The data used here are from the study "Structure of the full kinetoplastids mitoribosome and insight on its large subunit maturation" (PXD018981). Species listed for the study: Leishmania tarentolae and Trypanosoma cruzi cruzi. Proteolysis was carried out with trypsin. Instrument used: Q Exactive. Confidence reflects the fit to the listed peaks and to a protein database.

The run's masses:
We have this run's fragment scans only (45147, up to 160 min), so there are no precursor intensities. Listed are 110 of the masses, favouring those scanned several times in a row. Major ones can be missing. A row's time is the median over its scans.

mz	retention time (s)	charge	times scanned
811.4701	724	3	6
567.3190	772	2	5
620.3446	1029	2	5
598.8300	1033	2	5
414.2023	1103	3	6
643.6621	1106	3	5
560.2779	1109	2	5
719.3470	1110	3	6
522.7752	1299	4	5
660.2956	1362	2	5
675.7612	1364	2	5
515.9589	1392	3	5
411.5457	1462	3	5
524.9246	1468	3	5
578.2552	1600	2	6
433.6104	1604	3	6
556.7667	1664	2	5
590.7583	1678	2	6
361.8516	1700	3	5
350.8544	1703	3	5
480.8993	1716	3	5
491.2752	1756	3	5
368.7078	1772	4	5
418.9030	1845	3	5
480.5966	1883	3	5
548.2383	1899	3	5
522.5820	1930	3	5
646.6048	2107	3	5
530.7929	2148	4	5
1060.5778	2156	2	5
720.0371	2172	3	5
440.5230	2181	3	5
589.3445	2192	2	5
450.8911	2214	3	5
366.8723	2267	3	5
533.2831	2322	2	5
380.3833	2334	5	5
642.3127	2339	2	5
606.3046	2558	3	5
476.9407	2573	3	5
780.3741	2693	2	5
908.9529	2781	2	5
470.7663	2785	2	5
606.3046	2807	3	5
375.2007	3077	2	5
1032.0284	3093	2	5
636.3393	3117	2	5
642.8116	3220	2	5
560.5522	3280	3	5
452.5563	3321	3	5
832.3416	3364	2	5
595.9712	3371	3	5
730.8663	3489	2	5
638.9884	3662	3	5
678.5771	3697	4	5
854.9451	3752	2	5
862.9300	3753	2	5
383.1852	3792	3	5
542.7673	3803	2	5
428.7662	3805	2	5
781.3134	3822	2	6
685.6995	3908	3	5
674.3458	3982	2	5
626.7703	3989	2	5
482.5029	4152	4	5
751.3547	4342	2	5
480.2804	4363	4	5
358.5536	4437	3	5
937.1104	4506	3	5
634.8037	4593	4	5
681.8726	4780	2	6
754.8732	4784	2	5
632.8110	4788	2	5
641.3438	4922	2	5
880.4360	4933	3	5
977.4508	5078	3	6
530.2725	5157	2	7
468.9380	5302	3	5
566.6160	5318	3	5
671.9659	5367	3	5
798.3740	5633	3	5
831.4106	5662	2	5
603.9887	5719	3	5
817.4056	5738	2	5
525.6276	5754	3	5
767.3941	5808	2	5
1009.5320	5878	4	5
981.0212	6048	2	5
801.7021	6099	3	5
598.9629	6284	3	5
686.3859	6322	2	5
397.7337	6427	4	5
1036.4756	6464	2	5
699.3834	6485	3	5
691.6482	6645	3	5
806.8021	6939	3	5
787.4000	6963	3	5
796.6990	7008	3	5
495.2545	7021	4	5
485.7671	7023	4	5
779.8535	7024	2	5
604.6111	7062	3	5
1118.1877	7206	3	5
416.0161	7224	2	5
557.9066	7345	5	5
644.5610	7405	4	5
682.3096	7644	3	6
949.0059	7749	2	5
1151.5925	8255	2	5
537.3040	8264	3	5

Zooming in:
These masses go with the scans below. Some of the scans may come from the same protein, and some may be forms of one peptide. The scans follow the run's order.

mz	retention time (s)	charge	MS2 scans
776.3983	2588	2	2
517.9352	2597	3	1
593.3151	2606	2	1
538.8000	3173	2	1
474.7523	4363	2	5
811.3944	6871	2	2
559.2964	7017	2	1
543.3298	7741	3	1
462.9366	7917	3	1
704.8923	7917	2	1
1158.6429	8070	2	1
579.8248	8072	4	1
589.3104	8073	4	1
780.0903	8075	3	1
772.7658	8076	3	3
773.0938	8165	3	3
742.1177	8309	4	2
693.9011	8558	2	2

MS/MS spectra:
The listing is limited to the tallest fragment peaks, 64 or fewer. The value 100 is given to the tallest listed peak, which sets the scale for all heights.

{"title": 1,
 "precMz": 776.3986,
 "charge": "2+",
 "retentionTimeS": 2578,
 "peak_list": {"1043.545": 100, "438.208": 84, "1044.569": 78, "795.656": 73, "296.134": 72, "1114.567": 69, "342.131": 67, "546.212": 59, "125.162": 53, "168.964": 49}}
Assigned peaks: 1043.55 = y11, 1114.57 = y12, 296.13 = b3, 438.21 = b5
Leading candidate: SHAAAAPVVSGEAAASR - tentative

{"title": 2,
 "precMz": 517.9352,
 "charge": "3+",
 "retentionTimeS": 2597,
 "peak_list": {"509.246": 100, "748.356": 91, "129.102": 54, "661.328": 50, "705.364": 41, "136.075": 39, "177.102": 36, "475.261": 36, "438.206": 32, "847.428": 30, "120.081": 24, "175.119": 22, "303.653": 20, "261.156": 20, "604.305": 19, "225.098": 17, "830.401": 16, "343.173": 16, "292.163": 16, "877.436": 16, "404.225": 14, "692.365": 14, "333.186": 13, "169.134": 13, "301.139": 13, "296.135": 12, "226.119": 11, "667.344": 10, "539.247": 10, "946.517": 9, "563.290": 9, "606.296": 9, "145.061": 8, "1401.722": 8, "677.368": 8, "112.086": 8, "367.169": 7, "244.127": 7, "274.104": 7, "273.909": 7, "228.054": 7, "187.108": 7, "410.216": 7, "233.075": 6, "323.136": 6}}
Assigned peaks: 175.12 = y1, 333.19 = y3, 404.23 = y4, 475.26 = y5, 604.31 = y6, 661.33 = y7, 748.36 = y8, 847.43 = y9, 225.10 = b2, 296.14 = b3, 367.17 = b4, 438.21 = b5, 509.25 = b6, 606.30 = b7, 303.65 = b7²⁺, 705.36 = b8, 830.40 = y9-NH3, 410.22 = a5, 677.37 = a8, 145.06 = int SG, 187.11 = int VS, 226.12 = int VSG-H2O, 244.13 = int VSG, 274.10 = int SGE, 112.09 = imm R-NH3
Leading candidate: SHAAAAPVVSGEAAASR - firm

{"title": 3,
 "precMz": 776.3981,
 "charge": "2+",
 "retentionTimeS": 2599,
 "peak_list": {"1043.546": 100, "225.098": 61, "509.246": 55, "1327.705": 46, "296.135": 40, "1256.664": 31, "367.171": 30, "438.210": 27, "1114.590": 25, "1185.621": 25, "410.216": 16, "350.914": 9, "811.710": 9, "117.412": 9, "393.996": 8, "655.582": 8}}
Same neutral mass as scan 2, in a different charge state and at about the same time. Recurring here: that scan's b2, b3, b4, b5 and b6.
Assigned peaks: 1043.55 = y11, 1114.59 = y12, 1185.62 = y13, 1256.66 = y14, 1327.71 = y15, 225.10 = b2, 296.14 = b3, 367.17 = b4, 438.21 = b5, 509.25 = b6, 410.22 = a5
Leading candidate: SHAAAAPVVSGEAAASR - good

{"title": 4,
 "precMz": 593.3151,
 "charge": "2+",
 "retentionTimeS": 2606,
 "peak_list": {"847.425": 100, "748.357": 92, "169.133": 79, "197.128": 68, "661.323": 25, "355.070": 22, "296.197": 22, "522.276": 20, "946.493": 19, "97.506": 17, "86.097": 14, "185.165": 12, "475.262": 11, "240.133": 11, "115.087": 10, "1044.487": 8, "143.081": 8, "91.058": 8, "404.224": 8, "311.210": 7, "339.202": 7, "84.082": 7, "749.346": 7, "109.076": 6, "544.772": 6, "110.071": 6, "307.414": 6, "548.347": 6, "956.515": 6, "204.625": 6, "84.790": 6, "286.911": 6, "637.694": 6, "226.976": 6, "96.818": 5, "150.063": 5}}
Compared with scan 2, this peptide measures about 366.17 Da lighter. Recurring here: that scan's y4, y5, y7, y8 and y9. Shifted by that mass: scan 2's b6 to 143.08 (b2 here), b7 to 240.13 (b3 here), b8 to 339.20 (b4 here).
Assigned peaks: 404.22 = y4, 475.26 = y5, 661.32 = y7, 748.36 = y8, 847.43 = y9, 946.49 = y10, 522.28 = y11²⁺, 143.08 = b2, 240.13 = b3, 339.20 = b4, 115.09 = a2, 311.21 = a4, 169.13 = int PV-CO, 197.13 = int PV, 296.20 = int PVV
Leading candidate: AAPVVSGEAAASR - firm

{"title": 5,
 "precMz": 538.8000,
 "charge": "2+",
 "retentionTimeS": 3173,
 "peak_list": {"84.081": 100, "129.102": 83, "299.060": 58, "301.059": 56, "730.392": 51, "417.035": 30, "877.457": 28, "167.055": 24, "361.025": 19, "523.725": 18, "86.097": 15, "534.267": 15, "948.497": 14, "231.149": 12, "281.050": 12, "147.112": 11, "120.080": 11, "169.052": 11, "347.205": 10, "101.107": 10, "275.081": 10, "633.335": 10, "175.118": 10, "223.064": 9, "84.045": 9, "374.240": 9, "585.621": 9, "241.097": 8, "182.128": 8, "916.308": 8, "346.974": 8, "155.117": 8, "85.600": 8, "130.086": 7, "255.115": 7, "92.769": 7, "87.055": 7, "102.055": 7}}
Assigned peaks: 147.11 = y1, 374.24 = y3, 534.27 = y4, 633.34 = y5, 730.39 = y6, 877.46 = y7, 948.50 = y8, 347.21 = b3, 129.10 = y1-H2O, 130.09 = y1-NH3, 182.13 = b2-H2O, 101.11 = a1, 84.08 = imm K-NH3, 86.10 = imm L/I, 87.06 = imm N, 120.08 = imm F
Leading candidate: KAFPVC(+57.02)NLK - firm

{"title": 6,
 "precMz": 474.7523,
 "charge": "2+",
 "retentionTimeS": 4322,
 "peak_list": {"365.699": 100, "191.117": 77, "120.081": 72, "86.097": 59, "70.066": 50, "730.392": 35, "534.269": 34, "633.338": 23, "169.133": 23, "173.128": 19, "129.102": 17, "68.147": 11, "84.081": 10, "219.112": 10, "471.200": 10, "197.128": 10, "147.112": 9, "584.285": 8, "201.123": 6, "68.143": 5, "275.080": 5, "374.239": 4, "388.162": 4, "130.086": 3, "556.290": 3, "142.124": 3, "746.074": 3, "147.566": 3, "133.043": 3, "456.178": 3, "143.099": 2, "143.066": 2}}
Relative to scan 5, the neutral mass is about 128.10 Da lighter. Shared peaks include that scan's y1, y3, y4, y5 and y6. Moved by the same mass: that scan's b3 to 219.11 (b2 here).
Assigned peaks: 147.11 = y1, 374.24 = y3, 534.27 = y4, 633.34 = y5, 730.39 = y6, 365.70 = y6²⁺, 219.11 = b2, 129.10 = y1-H2O, 130.09 = y1-NH3, 191.12 = a2, 169.13 = int PV-CO, 197.13 = int PV, 275.08 = int C(+57.02)N, 388.16 = int C(+57.02)NL, 471.20 = int PVC(+57.02)N, 584.29 = int PVC(+57.02)NL, 70.07 = imm P, 84.08 = imm K-NH3, 86.10 = imm L/I, 120.08 = imm F, 133.04 = imm C(cam)
Leading candidate: AFPVC(+57.02)NLK - firm

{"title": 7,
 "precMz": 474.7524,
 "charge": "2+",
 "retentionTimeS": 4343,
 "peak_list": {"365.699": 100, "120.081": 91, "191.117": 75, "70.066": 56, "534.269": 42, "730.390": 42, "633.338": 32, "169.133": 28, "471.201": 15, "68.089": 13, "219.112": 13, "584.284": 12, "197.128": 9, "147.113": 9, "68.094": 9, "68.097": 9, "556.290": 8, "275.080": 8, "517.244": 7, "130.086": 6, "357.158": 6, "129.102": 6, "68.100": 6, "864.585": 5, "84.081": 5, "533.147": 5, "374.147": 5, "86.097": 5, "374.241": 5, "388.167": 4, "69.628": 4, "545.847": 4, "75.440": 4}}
Same precursor as scan 6 and at about the same time. Recurring here: that scan's b2, y1, y3, y4, y5, y6 and y6²⁺.
Assigned peaks: 147.11 = y1, 374.24 = y3, 534.27 = y4, 633.34 = y5, 730.39 = y6, 365.70 = y6²⁺, 219.11 = b2, 129.10 = y1-H2O, 130.09 = y1-NH3, 517.24 = y4-NH3, 191.12 = a2, 169.13 = int PV-CO, 197.13 = int PV, 275.08 = int C(+57.02)N, 357.16 = int PVC(+57.02), 374.15 = int VC(+57.02)N, 388.17 = int C(+57.02)NL, 471.20 = int PVC(+57.02)N, 584.28 = int PVC(+57.02)NL, 70.07 = imm P, 84.08 = imm K-NH3, 86.10 = imm L/I, 120.08 = imm F
Leading candidate: AFPVC(+57.02)NLK - firm

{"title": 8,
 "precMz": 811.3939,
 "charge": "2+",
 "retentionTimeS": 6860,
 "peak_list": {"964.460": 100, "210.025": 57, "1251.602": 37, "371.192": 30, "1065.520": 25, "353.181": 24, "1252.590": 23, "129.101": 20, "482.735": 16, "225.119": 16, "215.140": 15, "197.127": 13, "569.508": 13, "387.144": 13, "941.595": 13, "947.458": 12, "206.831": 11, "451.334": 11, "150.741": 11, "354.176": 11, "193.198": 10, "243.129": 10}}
Assigned peaks: 964.46 = y7, 482.74 = y7²⁺, 1065.52 = y8, 1251.60 = y9, 243.13 = b2, 371.19 = b3, 947.46 = y7-NH3, 225.12 = b2-H2O, 353.18 = b3-H2O, 215.14 = a2, 354.18 = int PQQ
Leading candidate: ELQWTPQQLC(+57.02)YR - good

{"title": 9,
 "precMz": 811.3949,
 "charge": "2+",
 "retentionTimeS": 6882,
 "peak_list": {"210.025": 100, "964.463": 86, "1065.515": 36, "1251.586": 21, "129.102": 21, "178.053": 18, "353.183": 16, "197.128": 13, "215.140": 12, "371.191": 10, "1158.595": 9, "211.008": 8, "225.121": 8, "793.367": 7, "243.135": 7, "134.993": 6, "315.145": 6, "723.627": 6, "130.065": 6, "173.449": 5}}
Same precursor as scan 8 and at about the same time. Recurring here: scan 8's b2, b3, y7, y8 and y9.
Assigned peaks: 964.46 = y7, 1065.52 = y8, 1251.59 = y9, 243.14 = b2, 371.19 = b3, 225.12 = b2-H2O, 353.18 = b3-H2O, 215.14 = a2, 315.15 = int QW
Leading candidate: ELQWTPQQLC(+57.02)YR - good

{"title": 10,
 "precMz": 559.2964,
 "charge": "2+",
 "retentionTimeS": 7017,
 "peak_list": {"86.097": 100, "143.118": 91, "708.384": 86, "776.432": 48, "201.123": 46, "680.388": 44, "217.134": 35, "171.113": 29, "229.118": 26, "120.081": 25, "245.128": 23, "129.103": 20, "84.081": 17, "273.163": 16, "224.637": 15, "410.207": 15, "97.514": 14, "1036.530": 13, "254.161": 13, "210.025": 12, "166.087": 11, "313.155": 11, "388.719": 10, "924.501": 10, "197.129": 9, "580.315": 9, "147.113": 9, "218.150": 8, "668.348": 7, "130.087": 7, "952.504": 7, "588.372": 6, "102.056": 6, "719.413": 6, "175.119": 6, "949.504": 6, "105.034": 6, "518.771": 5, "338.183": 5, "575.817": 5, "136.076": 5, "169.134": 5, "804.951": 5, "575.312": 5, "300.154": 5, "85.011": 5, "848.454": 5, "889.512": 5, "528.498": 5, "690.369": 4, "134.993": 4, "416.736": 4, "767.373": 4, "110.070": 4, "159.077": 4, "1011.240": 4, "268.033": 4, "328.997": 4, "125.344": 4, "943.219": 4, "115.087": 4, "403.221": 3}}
Assigned peaks: 166.09 = y1, 313.16 = y2, 410.21 = y3, 767.37 = y6, 254.16 = b2, 224.64 = b4²⁺, 273.16 = b5²⁺, 708.38 = b6, 403.22 = b7²⁺, 952.50 = b8, 690.37 = b6-H2O, 680.39 = a6, 120.08 = imm F, 136.08 = imm Y
Leading candidate: RPPPPYPFF - firm

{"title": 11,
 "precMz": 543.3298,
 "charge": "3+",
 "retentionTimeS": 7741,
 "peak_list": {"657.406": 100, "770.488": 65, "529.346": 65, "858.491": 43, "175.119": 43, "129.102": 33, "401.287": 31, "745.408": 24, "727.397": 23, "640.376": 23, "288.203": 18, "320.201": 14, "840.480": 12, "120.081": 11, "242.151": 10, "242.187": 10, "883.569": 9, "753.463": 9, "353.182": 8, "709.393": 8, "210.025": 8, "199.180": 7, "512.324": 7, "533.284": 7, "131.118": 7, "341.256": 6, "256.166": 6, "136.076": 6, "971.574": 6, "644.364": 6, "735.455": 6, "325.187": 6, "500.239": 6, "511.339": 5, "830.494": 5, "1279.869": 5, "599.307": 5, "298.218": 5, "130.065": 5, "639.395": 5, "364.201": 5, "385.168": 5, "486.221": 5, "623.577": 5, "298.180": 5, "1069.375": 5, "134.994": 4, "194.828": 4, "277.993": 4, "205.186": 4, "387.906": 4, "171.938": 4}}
Assigned peaks: 175.12 = y1, 288.20 = y2, 401.29 = y3, 529.35 = y4, 657.41 = y5, 770.49 = y6, 883.57 = y7, 242.19 = b2, 341.26 = b3, 644.36 = b6, 745.41 = b7, 858.49 = b8, 971.57 = b9, 511.34 = y4-H2O, 512.32 = y4-NH3, 640.38 = y5-NH3, 753.46 = y6-NH3, 727.40 = b7-H2O, 364.20 = b7-H2O²⁺, 840.48 = b8-H2O, 830.49 = a8, 242.15 = int LQ
Leading candidate: LKVSDTTLLQQLIR - firm

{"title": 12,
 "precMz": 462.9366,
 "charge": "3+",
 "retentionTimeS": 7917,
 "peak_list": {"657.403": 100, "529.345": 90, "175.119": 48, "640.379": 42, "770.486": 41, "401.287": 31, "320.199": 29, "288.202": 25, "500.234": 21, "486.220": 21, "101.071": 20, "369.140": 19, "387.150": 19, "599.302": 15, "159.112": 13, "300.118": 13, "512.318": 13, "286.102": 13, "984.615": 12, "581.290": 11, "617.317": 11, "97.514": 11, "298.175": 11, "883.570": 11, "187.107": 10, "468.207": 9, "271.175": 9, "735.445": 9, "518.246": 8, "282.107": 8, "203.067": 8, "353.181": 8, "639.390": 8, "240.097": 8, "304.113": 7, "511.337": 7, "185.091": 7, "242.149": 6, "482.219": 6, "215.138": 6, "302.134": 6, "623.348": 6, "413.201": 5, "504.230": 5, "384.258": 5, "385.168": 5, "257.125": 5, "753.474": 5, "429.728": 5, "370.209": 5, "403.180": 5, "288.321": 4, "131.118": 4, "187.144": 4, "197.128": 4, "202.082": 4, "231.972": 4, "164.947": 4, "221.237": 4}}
Compared with scan 11, the neutral mass is about 241.18 Da lighter. Shared peaks include scan 11's y1, y2, y3, y4, y5, y6 and y7. Moved by the same mass: that scan's b6 to 403.18 (b4 here), b7 to 504.23 (b5 here), b8 to 617.32 (b6 here).
Assigned peaks: 175.12 = y1, 288.20 = y2, 401.29 = y3, 529.35 = y4, 657.40 = y5, 770.49 = y6, 883.57 = y7, 984.62 = y8, 187.11 = b2, 302.13 = b3, 403.18 = b4, 504.23 = b5, 617.32 = b6, 271.18 = y2-NH3, 384.26 = y3-NH3, 511.34 = y4-H2O, 512.32 = y4-NH3, 640.38 = y5-NH3, 385.17 = b4-H2O, 486.22 = b5-H2O, 599.30 = b6-H2O, 159.11 = a2, 187.14 = int TL-CO, 197.13 = int TL-H2O, 203.07 = int SD, 215.14 = int TL, 242.15 = int LQ, 257.13 = int QQ, 286.10 = int SDT-H2O, 304.11 = int SDT, 370.21 = int LQQ, 101.07 = imm Q
Leading candidate: VSDTTLLQQLIR - firm

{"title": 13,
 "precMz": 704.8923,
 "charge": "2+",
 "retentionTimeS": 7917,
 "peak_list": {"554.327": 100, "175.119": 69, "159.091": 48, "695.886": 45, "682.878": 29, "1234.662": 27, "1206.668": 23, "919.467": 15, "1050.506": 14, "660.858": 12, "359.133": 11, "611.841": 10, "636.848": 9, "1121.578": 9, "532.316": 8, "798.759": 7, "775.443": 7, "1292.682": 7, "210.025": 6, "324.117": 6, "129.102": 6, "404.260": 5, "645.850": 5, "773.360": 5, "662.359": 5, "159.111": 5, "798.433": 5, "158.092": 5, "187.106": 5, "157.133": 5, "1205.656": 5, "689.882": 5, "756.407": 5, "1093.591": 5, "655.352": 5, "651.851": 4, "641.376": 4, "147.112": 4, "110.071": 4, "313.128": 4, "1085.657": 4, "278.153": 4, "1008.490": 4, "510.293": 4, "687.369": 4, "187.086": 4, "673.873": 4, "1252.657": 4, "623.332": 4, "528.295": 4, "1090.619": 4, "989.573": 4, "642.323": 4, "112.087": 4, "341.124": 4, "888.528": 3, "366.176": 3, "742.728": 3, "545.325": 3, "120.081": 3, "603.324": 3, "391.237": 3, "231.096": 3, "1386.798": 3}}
Compared with scan 12, the neutral mass is about 21.98 Da heavier. Shared peaks include scan 12's b2 and y1. Shifted by that mass: scan 12's b3 to 324.12.
Assigned peaks: 175.12 = y1, 1085.66 = y9, 611.84 = y10²⁺, 655.35 = y11²⁺, 187.11 = b2, 324.12 = b3, 1008.49 = b9, 1121.58 = b10, 1234.66 = b11, 158.09 = y1-NH3, 1205.66 = y10-NH3, 603.32 = y10-NH3²⁺, 1292.68 = y11-NH3, 159.11 = a2, 1093.59 = a10, 1206.67 = a11, 695.89 = parent-H2O²⁺, 112.09 = imm R-NH3
Leading candidate: VSDTTLLQQLIR and a sodium ion in place of a proton (+21.982 Da), position not fixed by the fragments - good

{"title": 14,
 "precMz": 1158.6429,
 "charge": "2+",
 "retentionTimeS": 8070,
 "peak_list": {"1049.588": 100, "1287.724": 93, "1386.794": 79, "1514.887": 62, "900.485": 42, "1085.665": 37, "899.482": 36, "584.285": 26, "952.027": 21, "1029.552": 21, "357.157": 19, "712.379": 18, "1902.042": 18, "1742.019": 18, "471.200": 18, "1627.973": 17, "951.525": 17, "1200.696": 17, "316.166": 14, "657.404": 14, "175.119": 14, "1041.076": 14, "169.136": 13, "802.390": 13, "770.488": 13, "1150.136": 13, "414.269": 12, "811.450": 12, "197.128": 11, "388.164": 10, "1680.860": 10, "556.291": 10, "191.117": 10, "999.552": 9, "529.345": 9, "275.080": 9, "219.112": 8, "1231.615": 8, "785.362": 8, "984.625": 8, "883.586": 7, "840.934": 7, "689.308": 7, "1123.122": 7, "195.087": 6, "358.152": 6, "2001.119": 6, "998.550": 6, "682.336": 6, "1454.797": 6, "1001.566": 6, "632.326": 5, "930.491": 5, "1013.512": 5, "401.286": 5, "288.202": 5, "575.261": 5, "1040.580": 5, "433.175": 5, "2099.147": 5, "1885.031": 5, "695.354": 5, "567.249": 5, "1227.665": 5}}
Relative to scan 11, this peptide measures about 688.30 Da heavier. Recurring here: that scan's y1, y2, y3, y4, y5 and y6. Moved by the same mass: scan 11's b2 to 930.49 (b8 here), b3 to 1029.55 (b9 here).
Assigned peaks: 175.12 = y1, 288.20 = y2, 401.29 = y3, 529.35 = y4, 657.40 = y5, 770.49 = y6, 984.63 = y8, 1085.67 = y9, 1200.70 = y10, 1287.72 = y11, 1386.79 = y12, 1514.89 = y13, 1627.97 = y14, 1742.02 = y15, 1902.04 = y16, 951.53 = y16²⁺, 2001.12 = y17, 1049.59 = y18²⁺, 1123.12 = y19²⁺, 219.11 = b2, 316.17 = b3, 575.26 = b5, 689.31 = b6, 802.39 = b7, 930.49 = b8, 1029.55 = b9, 1231.62 = b11, 1885.03 = y16-NH3, 1040.58 = y18-H2O²⁺, 1041.08 = y18-NH3²⁺, 785.36 = b7-NH3, 191.12 = a2, 1001.57 = a9, 1150.14 = parent-NH3²⁺, 197.13 = int PV, 275.08 = int C(+57.02)N, 357.16 = int PVC(+57.02), 388.16 = int C(+57.02)NL, 471.20 = int PVC(+57.02)N, 584.29 = int PVC(+57.02)NL, 712.38 = int PVC(+57.02)NLK, 952.03 = y16²⁺ 13C
Leading candidate: AFPVC(+57.02)NLKVSDTTLLQQLIR - firm

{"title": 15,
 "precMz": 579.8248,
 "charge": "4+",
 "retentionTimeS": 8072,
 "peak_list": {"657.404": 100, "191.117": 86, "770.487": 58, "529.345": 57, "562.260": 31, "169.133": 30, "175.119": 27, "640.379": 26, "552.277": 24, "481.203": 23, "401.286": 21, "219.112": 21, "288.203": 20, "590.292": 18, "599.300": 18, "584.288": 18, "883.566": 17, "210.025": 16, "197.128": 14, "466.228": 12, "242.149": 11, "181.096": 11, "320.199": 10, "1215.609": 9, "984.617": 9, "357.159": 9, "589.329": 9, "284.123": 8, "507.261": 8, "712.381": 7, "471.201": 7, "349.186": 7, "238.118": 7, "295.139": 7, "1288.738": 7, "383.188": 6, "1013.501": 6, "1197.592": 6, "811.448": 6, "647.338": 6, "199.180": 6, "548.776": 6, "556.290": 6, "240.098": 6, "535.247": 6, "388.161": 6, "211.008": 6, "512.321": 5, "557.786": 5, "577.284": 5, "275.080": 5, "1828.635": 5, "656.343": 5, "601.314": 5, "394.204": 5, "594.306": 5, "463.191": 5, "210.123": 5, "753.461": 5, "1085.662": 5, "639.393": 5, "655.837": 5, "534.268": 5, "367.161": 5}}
Same neutral mass as scan 14, in a different charge state and at about the same time. The peaks in common include scan 14's y1, y2, y3, y4, y5, y6, y8 and y9.
Assigned peaks: 175.12 = y1, 288.20 = y2, 401.29 = y3, 529.35 = y4, 657.40 = y5, 770.49 = y6, 883.57 = y7, 984.62 = y8, 1085.66 = y9, 219.11 = b2, 512.32 = y4-NH3, 640.38 = y5-NH3, 753.46 = y6-NH3, 191.12 = a2, 169.13 = int PV-CO, 197.13 = int PV, 242.15 = int LQ, 275.08 = int C(+57.02)N, 357.16 = int PVC(+57.02), 388.16 = int C(+57.02)NL, 471.20 = int PVC(+57.02)N, 584.29 = int PVC(+57.02)NL, 712.38 = int PVC(+57.02)NLK
Leading candidate: AFPVC(+57.02)NLKVSDTTLLQQLIR - firm

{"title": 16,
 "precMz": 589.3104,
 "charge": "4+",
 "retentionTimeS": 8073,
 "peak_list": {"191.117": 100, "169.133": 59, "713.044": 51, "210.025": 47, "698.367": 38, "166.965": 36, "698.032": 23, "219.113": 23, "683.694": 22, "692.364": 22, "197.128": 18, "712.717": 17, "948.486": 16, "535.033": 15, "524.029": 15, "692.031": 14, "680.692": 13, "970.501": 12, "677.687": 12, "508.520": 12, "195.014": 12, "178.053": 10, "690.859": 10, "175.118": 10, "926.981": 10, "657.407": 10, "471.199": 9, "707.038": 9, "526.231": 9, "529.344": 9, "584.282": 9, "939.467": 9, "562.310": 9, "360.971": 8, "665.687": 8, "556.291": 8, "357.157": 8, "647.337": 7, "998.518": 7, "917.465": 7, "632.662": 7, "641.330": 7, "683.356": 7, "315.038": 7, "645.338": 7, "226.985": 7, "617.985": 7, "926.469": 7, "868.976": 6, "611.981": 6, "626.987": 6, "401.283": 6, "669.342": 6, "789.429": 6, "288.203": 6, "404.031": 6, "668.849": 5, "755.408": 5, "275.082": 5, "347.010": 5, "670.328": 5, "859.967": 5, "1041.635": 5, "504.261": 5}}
Assigned peaks: 175.12 = y1, 288.20 = y2, 401.28 = y3, 529.34 = y4, 657.41 = y5, 970.50 = y16²⁺, 647.34 = y16³⁺, 712.72 = y18³⁺, 219.11 = b2, 191.12 = a2, 357.16 = int PVC(+57.02), 471.20 = int PVC(+57.02)N, 584.28 = int PVC(+57.02)NL
Leading candidate: AFPVC(+57.02)NLKVSDTTLLQQLIR with a calcium ion in place of two protons (+37.947 Da) (unlocalised) - tentative

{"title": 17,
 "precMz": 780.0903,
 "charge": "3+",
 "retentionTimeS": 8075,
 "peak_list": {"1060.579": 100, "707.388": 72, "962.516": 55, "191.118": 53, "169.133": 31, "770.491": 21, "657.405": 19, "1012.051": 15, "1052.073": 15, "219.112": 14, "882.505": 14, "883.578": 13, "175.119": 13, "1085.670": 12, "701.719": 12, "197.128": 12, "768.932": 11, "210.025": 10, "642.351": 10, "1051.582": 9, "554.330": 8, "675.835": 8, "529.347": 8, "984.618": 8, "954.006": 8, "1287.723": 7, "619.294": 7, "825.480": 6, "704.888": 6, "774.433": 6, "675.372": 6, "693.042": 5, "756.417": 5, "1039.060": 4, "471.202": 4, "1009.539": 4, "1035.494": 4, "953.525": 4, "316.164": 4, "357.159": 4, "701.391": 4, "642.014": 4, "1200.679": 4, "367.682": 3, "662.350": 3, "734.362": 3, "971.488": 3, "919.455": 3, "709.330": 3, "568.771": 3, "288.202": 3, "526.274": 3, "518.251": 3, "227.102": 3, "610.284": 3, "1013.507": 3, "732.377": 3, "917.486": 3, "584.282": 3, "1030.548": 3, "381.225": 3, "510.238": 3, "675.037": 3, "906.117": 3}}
Assigned peaks: no ion series assigned
Leading candidate: no reliable match

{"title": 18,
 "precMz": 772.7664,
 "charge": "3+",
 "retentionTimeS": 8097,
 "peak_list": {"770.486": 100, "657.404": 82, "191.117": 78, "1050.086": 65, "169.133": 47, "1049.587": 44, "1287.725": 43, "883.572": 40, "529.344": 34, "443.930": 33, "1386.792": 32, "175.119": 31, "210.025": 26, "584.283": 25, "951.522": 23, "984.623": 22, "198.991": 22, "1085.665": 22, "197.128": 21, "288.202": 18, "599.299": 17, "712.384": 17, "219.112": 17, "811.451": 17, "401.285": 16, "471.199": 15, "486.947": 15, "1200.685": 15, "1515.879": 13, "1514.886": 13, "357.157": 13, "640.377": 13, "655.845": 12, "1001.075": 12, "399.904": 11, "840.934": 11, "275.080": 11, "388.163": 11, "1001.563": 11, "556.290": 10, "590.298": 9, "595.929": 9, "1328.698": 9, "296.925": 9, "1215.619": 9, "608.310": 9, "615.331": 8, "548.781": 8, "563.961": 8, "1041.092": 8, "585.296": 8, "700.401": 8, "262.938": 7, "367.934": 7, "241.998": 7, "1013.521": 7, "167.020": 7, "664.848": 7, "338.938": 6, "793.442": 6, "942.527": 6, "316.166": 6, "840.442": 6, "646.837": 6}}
The same neutral mass as scan 14, at another charge and at about the same time. The peaks in common include scan 14's y8, y9, y10, y11, y12, y13, y16²⁺ and y18²⁺.
Assigned peaks: 175.12 = y1, 288.20 = y2, 401.29 = y3, 529.34 = y4, 657.40 = y5, 770.49 = y6, 883.57 = y7, 984.62 = y8, 1085.67 = y9, 1200.69 = y10, 1287.73 = y11, 1386.79 = y12, 1514.89 = y13, 951.52 = y16²⁺, 1049.59 = y18²⁺, 219.11 = b2, 316.17 = b3, 640.38 = y5-NH3, 942.53 = y16-H2O²⁺, 191.12 = a2, 169.13 = int PV-CO, 197.13 = int PV, 275.08 = int C(+57.02)N, 357.16 = int PVC(+57.02), 388.16 = int C(+57.02)NL, 471.20 = int PVC(+57.02)N, 584.28 = int PVC(+57.02)NL, 712.38 = int PVC(+57.02)NLK, 1050.09 = y18²⁺ 13C, 1515.88 = y13 13C
Leading candidate: AFPVC(+57.02)NLKVSDTTLLQQLIR - firm

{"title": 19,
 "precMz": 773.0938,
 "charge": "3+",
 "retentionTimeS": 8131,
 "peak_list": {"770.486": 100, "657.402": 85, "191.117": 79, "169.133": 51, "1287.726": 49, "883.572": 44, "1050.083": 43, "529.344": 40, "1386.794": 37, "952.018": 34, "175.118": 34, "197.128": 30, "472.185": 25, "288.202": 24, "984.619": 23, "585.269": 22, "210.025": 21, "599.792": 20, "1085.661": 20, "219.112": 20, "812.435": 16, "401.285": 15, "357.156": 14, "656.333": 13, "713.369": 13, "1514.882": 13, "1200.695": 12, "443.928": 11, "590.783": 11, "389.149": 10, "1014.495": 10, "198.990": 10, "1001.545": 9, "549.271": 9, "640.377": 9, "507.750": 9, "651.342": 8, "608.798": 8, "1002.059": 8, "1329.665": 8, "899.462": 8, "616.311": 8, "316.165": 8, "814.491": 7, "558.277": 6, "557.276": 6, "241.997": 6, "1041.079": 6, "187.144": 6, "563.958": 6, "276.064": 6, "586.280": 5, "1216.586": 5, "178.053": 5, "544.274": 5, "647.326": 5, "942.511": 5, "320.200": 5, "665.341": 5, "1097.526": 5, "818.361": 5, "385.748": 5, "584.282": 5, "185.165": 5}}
Relative to scan 18, the neutral mass is about 0.98 Da heavier. The peaks in common include scan 18's y6, y7, y8, y9, y10, y11, y12 and y13. Moved by the same mass, divided by the ion's charge: scan 18's y16²⁺ to 952.02, y18²⁺ to 1050.08.
Assigned peaks: 175.12 = y1, 288.20 = y2, 401.29 = y3, 529.34 = y4, 657.40 = y5, 770.49 = y6, 385.75 = y6²⁺, 883.57 = y7, 984.62 = y8, 1085.66 = y9, 1200.70 = y10, 1287.73 = y11, 1386.79 = y12, 1514.88 = y13, 814.49 = y14²⁺, 952.02 = y16²⁺, 1001.55 = y17²⁺, 1050.08 = y18²⁺, 219.11 = b2, 316.17 = b3, 640.38 = y5-NH3, 1041.08 = y18-H2O²⁺, 191.12 = a2, 169.13 = int PV-CO, 197.13 = int PV, 276.06 = int C(+57.02)N(+0.98), 357.16 = int PVC(+57.02), 389.15 = int C(+57.02)N(+0.98)L, 472.19 = int PVC(+57.02)N(+0.98), 585.27 = int PVC(+57.02)N(+0.98)L
Leading candidate: AFPVC(+57.02)N(+0.98)LKVSDTTLLQQLIR - firm

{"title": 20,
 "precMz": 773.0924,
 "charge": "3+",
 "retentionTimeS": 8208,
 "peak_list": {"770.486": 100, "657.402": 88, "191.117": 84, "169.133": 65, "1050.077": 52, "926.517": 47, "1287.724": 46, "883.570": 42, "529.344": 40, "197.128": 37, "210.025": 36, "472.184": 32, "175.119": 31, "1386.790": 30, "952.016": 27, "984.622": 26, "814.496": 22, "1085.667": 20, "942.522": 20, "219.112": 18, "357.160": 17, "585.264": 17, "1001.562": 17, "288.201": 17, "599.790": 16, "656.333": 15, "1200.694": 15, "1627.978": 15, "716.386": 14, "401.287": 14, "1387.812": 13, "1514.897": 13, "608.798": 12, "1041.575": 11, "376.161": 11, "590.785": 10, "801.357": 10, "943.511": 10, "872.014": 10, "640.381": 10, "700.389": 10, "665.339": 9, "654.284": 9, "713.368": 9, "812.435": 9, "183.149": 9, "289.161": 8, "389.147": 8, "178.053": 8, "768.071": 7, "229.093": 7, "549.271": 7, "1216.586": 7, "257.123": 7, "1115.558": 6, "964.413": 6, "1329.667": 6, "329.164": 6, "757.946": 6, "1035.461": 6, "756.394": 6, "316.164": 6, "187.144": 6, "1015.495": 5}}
The same precursor as scan 19. Shared peaks include scan 19's y10, y11, y12, y13, y14²⁺, y16²⁺, y17²⁺ and y18²⁺.
Assigned peaks: 175.12 = y1, 288.20 = y2, 401.29 = y3, 529.34 = y4, 657.40 = y5, 770.49 = y6, 883.57 = y7, 984.62 = y8, 1085.67 = y9, 1200.69 = y10, 1287.72 = y11, 1386.79 = y12, 1514.90 = y13, 757.95 = y13²⁺, 1627.98 = y14, 814.50 = y14²⁺, 952.02 = y16²⁺, 1001.56 = y17²⁺, 1050.08 = y18²⁺, 700.39 = y18³⁺, 219.11 = b2, 316.16 = b3, 640.38 = y5-NH3, 943.51 = y16-NH3²⁺, 1041.58 = y18-NH3²⁺, 191.12 = a2, 169.13 = int PV-CO, 197.13 = int PV, 257.12 = int QQ, 357.16 = int PVC(+57.02), 389.15 = int C(+57.02)N(+0.98)L, 472.18 = int PVC(+57.02)N(+0.98), 713.37 = int PVC(+57.02)N(+0.98)LK
Leading candidate: AFPVC(+57.02)N(+0.98)LKVSDTTLLQQLIR - firm

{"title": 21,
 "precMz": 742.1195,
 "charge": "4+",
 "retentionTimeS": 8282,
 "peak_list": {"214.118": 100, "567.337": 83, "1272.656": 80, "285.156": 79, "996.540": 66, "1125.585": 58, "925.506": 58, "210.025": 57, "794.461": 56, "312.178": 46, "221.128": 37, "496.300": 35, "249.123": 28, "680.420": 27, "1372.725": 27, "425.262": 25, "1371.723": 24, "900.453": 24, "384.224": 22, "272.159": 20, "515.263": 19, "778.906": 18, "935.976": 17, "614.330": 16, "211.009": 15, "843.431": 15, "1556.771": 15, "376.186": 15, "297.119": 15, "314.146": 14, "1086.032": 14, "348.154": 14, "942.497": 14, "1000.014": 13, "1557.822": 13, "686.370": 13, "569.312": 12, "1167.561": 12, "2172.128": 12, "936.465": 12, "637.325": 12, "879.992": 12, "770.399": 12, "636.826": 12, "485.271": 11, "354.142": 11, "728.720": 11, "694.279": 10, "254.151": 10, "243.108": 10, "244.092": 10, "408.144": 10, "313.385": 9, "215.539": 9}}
Assigned peaks: no ion series assigned
Leading candidate: none found
Several fragments fit a peptide of similar m/z: NVAVTFYGDGAANQGQVFEAMNIAAIHR (4+, m/z 741.86): 214.12 = b2, 285.16 = b3, 312.18 = y2, 384.22 = b4, 425.26 = y3, 485.27 = b5, 496.30 = y4, 567.34 = y5, 680.42 = y6, 794.46 = y7, 925.51 = y8, 996.54 = y9, 1125.59 = y10, 1272.66 = y11, 1371.72 = y12

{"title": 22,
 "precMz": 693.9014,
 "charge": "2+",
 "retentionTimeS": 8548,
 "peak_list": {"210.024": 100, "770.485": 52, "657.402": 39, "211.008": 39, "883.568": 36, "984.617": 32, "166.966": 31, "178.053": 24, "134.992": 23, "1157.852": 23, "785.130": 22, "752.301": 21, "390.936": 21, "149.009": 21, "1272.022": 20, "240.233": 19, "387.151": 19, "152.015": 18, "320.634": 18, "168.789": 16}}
The same neutral mass as scan 12, in a different charge state, but 11 min later. Recurring here: scan 12's y5, y6, y7 and y8.
Assigned peaks: 657.40 = y5, 770.49 = y6, 883.57 = y7, 984.62 = y8
Leading candidate: VSDTTLLQQLIR - good

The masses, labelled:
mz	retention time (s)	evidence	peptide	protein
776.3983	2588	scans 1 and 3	SHAAAAPVVSGEAAASR	Uncharacterized protein (A0A2V2X4T4)
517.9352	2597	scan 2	SHAAAAPVVSGEAAASR	Uncharacterized protein (A0A2V2X4T4)
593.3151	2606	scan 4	AAPVVSGEAAASR	Uncharacterized protein (A0A2V2X4T4)
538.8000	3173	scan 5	KAFPVC(+57.02)NLK	Dihydrolipoamide acetyltransferase (A0A7J6XTZ5)
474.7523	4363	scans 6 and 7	AFPVC(+57.02)NLK	Dihydrolipoamide acetyltransferase (A0A7J6XTZ5)
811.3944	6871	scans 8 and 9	ELQWTPQQLC(+57.02)YR	Uncharacterized protein (A0A2V2X4T4)
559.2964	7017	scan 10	RPPPPYPFF	Uncharacterized protein (A0A2V2X4T4)
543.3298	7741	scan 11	LKVSDTTLLQQLIR	Dihydrolipoamide acetyltransferase (A0A7J6XTZ5)
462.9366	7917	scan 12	VSDTTLLQQLIR	Dihydrolipoamide acetyltransferase (A0A7J6XTZ5)
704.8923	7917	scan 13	VSDTTLLQQLIR with a sodium ion in place of a proton (+21.982 Da) (unlocalised)	Dihydrolipoamide acetyltransferase (A0A7J6XTZ5)
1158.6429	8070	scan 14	AFPVC(+57.02)NLKVSDTTLLQQLIR	Dihydrolipoamide acetyltransferase (A0A7J6XTZ5)
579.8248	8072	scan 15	AFPVC(+57.02)NLKVSDTTLLQQLIR	Dihydrolipoamide acetyltransferase (A0A7J6XTZ5)
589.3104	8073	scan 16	AFPVC(+57.02)NLKVSDTTLLQQLIR plus a calcium ion in place of two protons (+37.947 Da), site not determined (only a guess)	Dihydrolipoamide acetyltransferase (A0A7J6XTZ5), if the peptide is right
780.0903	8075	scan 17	unknown	-
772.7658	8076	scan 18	AFPVC(+57.02)NLKVSDTTLLQQLIR	Dihydrolipoamide acetyltransferase (A0A7J6XTZ5)
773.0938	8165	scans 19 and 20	AFPVC(+57.02)N(+0.98)LKVSDTTLLQQLIR	Dihydrolipoamide acetyltransferase (A0A7J6XTZ5)
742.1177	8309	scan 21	unknown	-
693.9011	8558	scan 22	VSDTTLLQQLIR	Dihydrolipoamide acetyltransferase (A0A7J6XTZ5)

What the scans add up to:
- Scans 2, 3, 4, 8, 9 and 10: 4 peptides of Uncharacterized protein (C3747_29g150, A0A2V2X4T4, Trypanosoma cruzi). These scans cover residues 9-37 and 146-154 of its 154 residues. Scan 1 may belong here too.
- Scans 5, 6, 7, 11, 12, 13, 14, 15, 18, 19, 20 and 22: 5 peptides of Dihydrolipoamide acetyltransferase (ECC02_009508, A0A7J6XTZ5, Trypanosoma cruzi). These scans cover residues 233-253 of its 269 residues. Scan 16 may belong here too.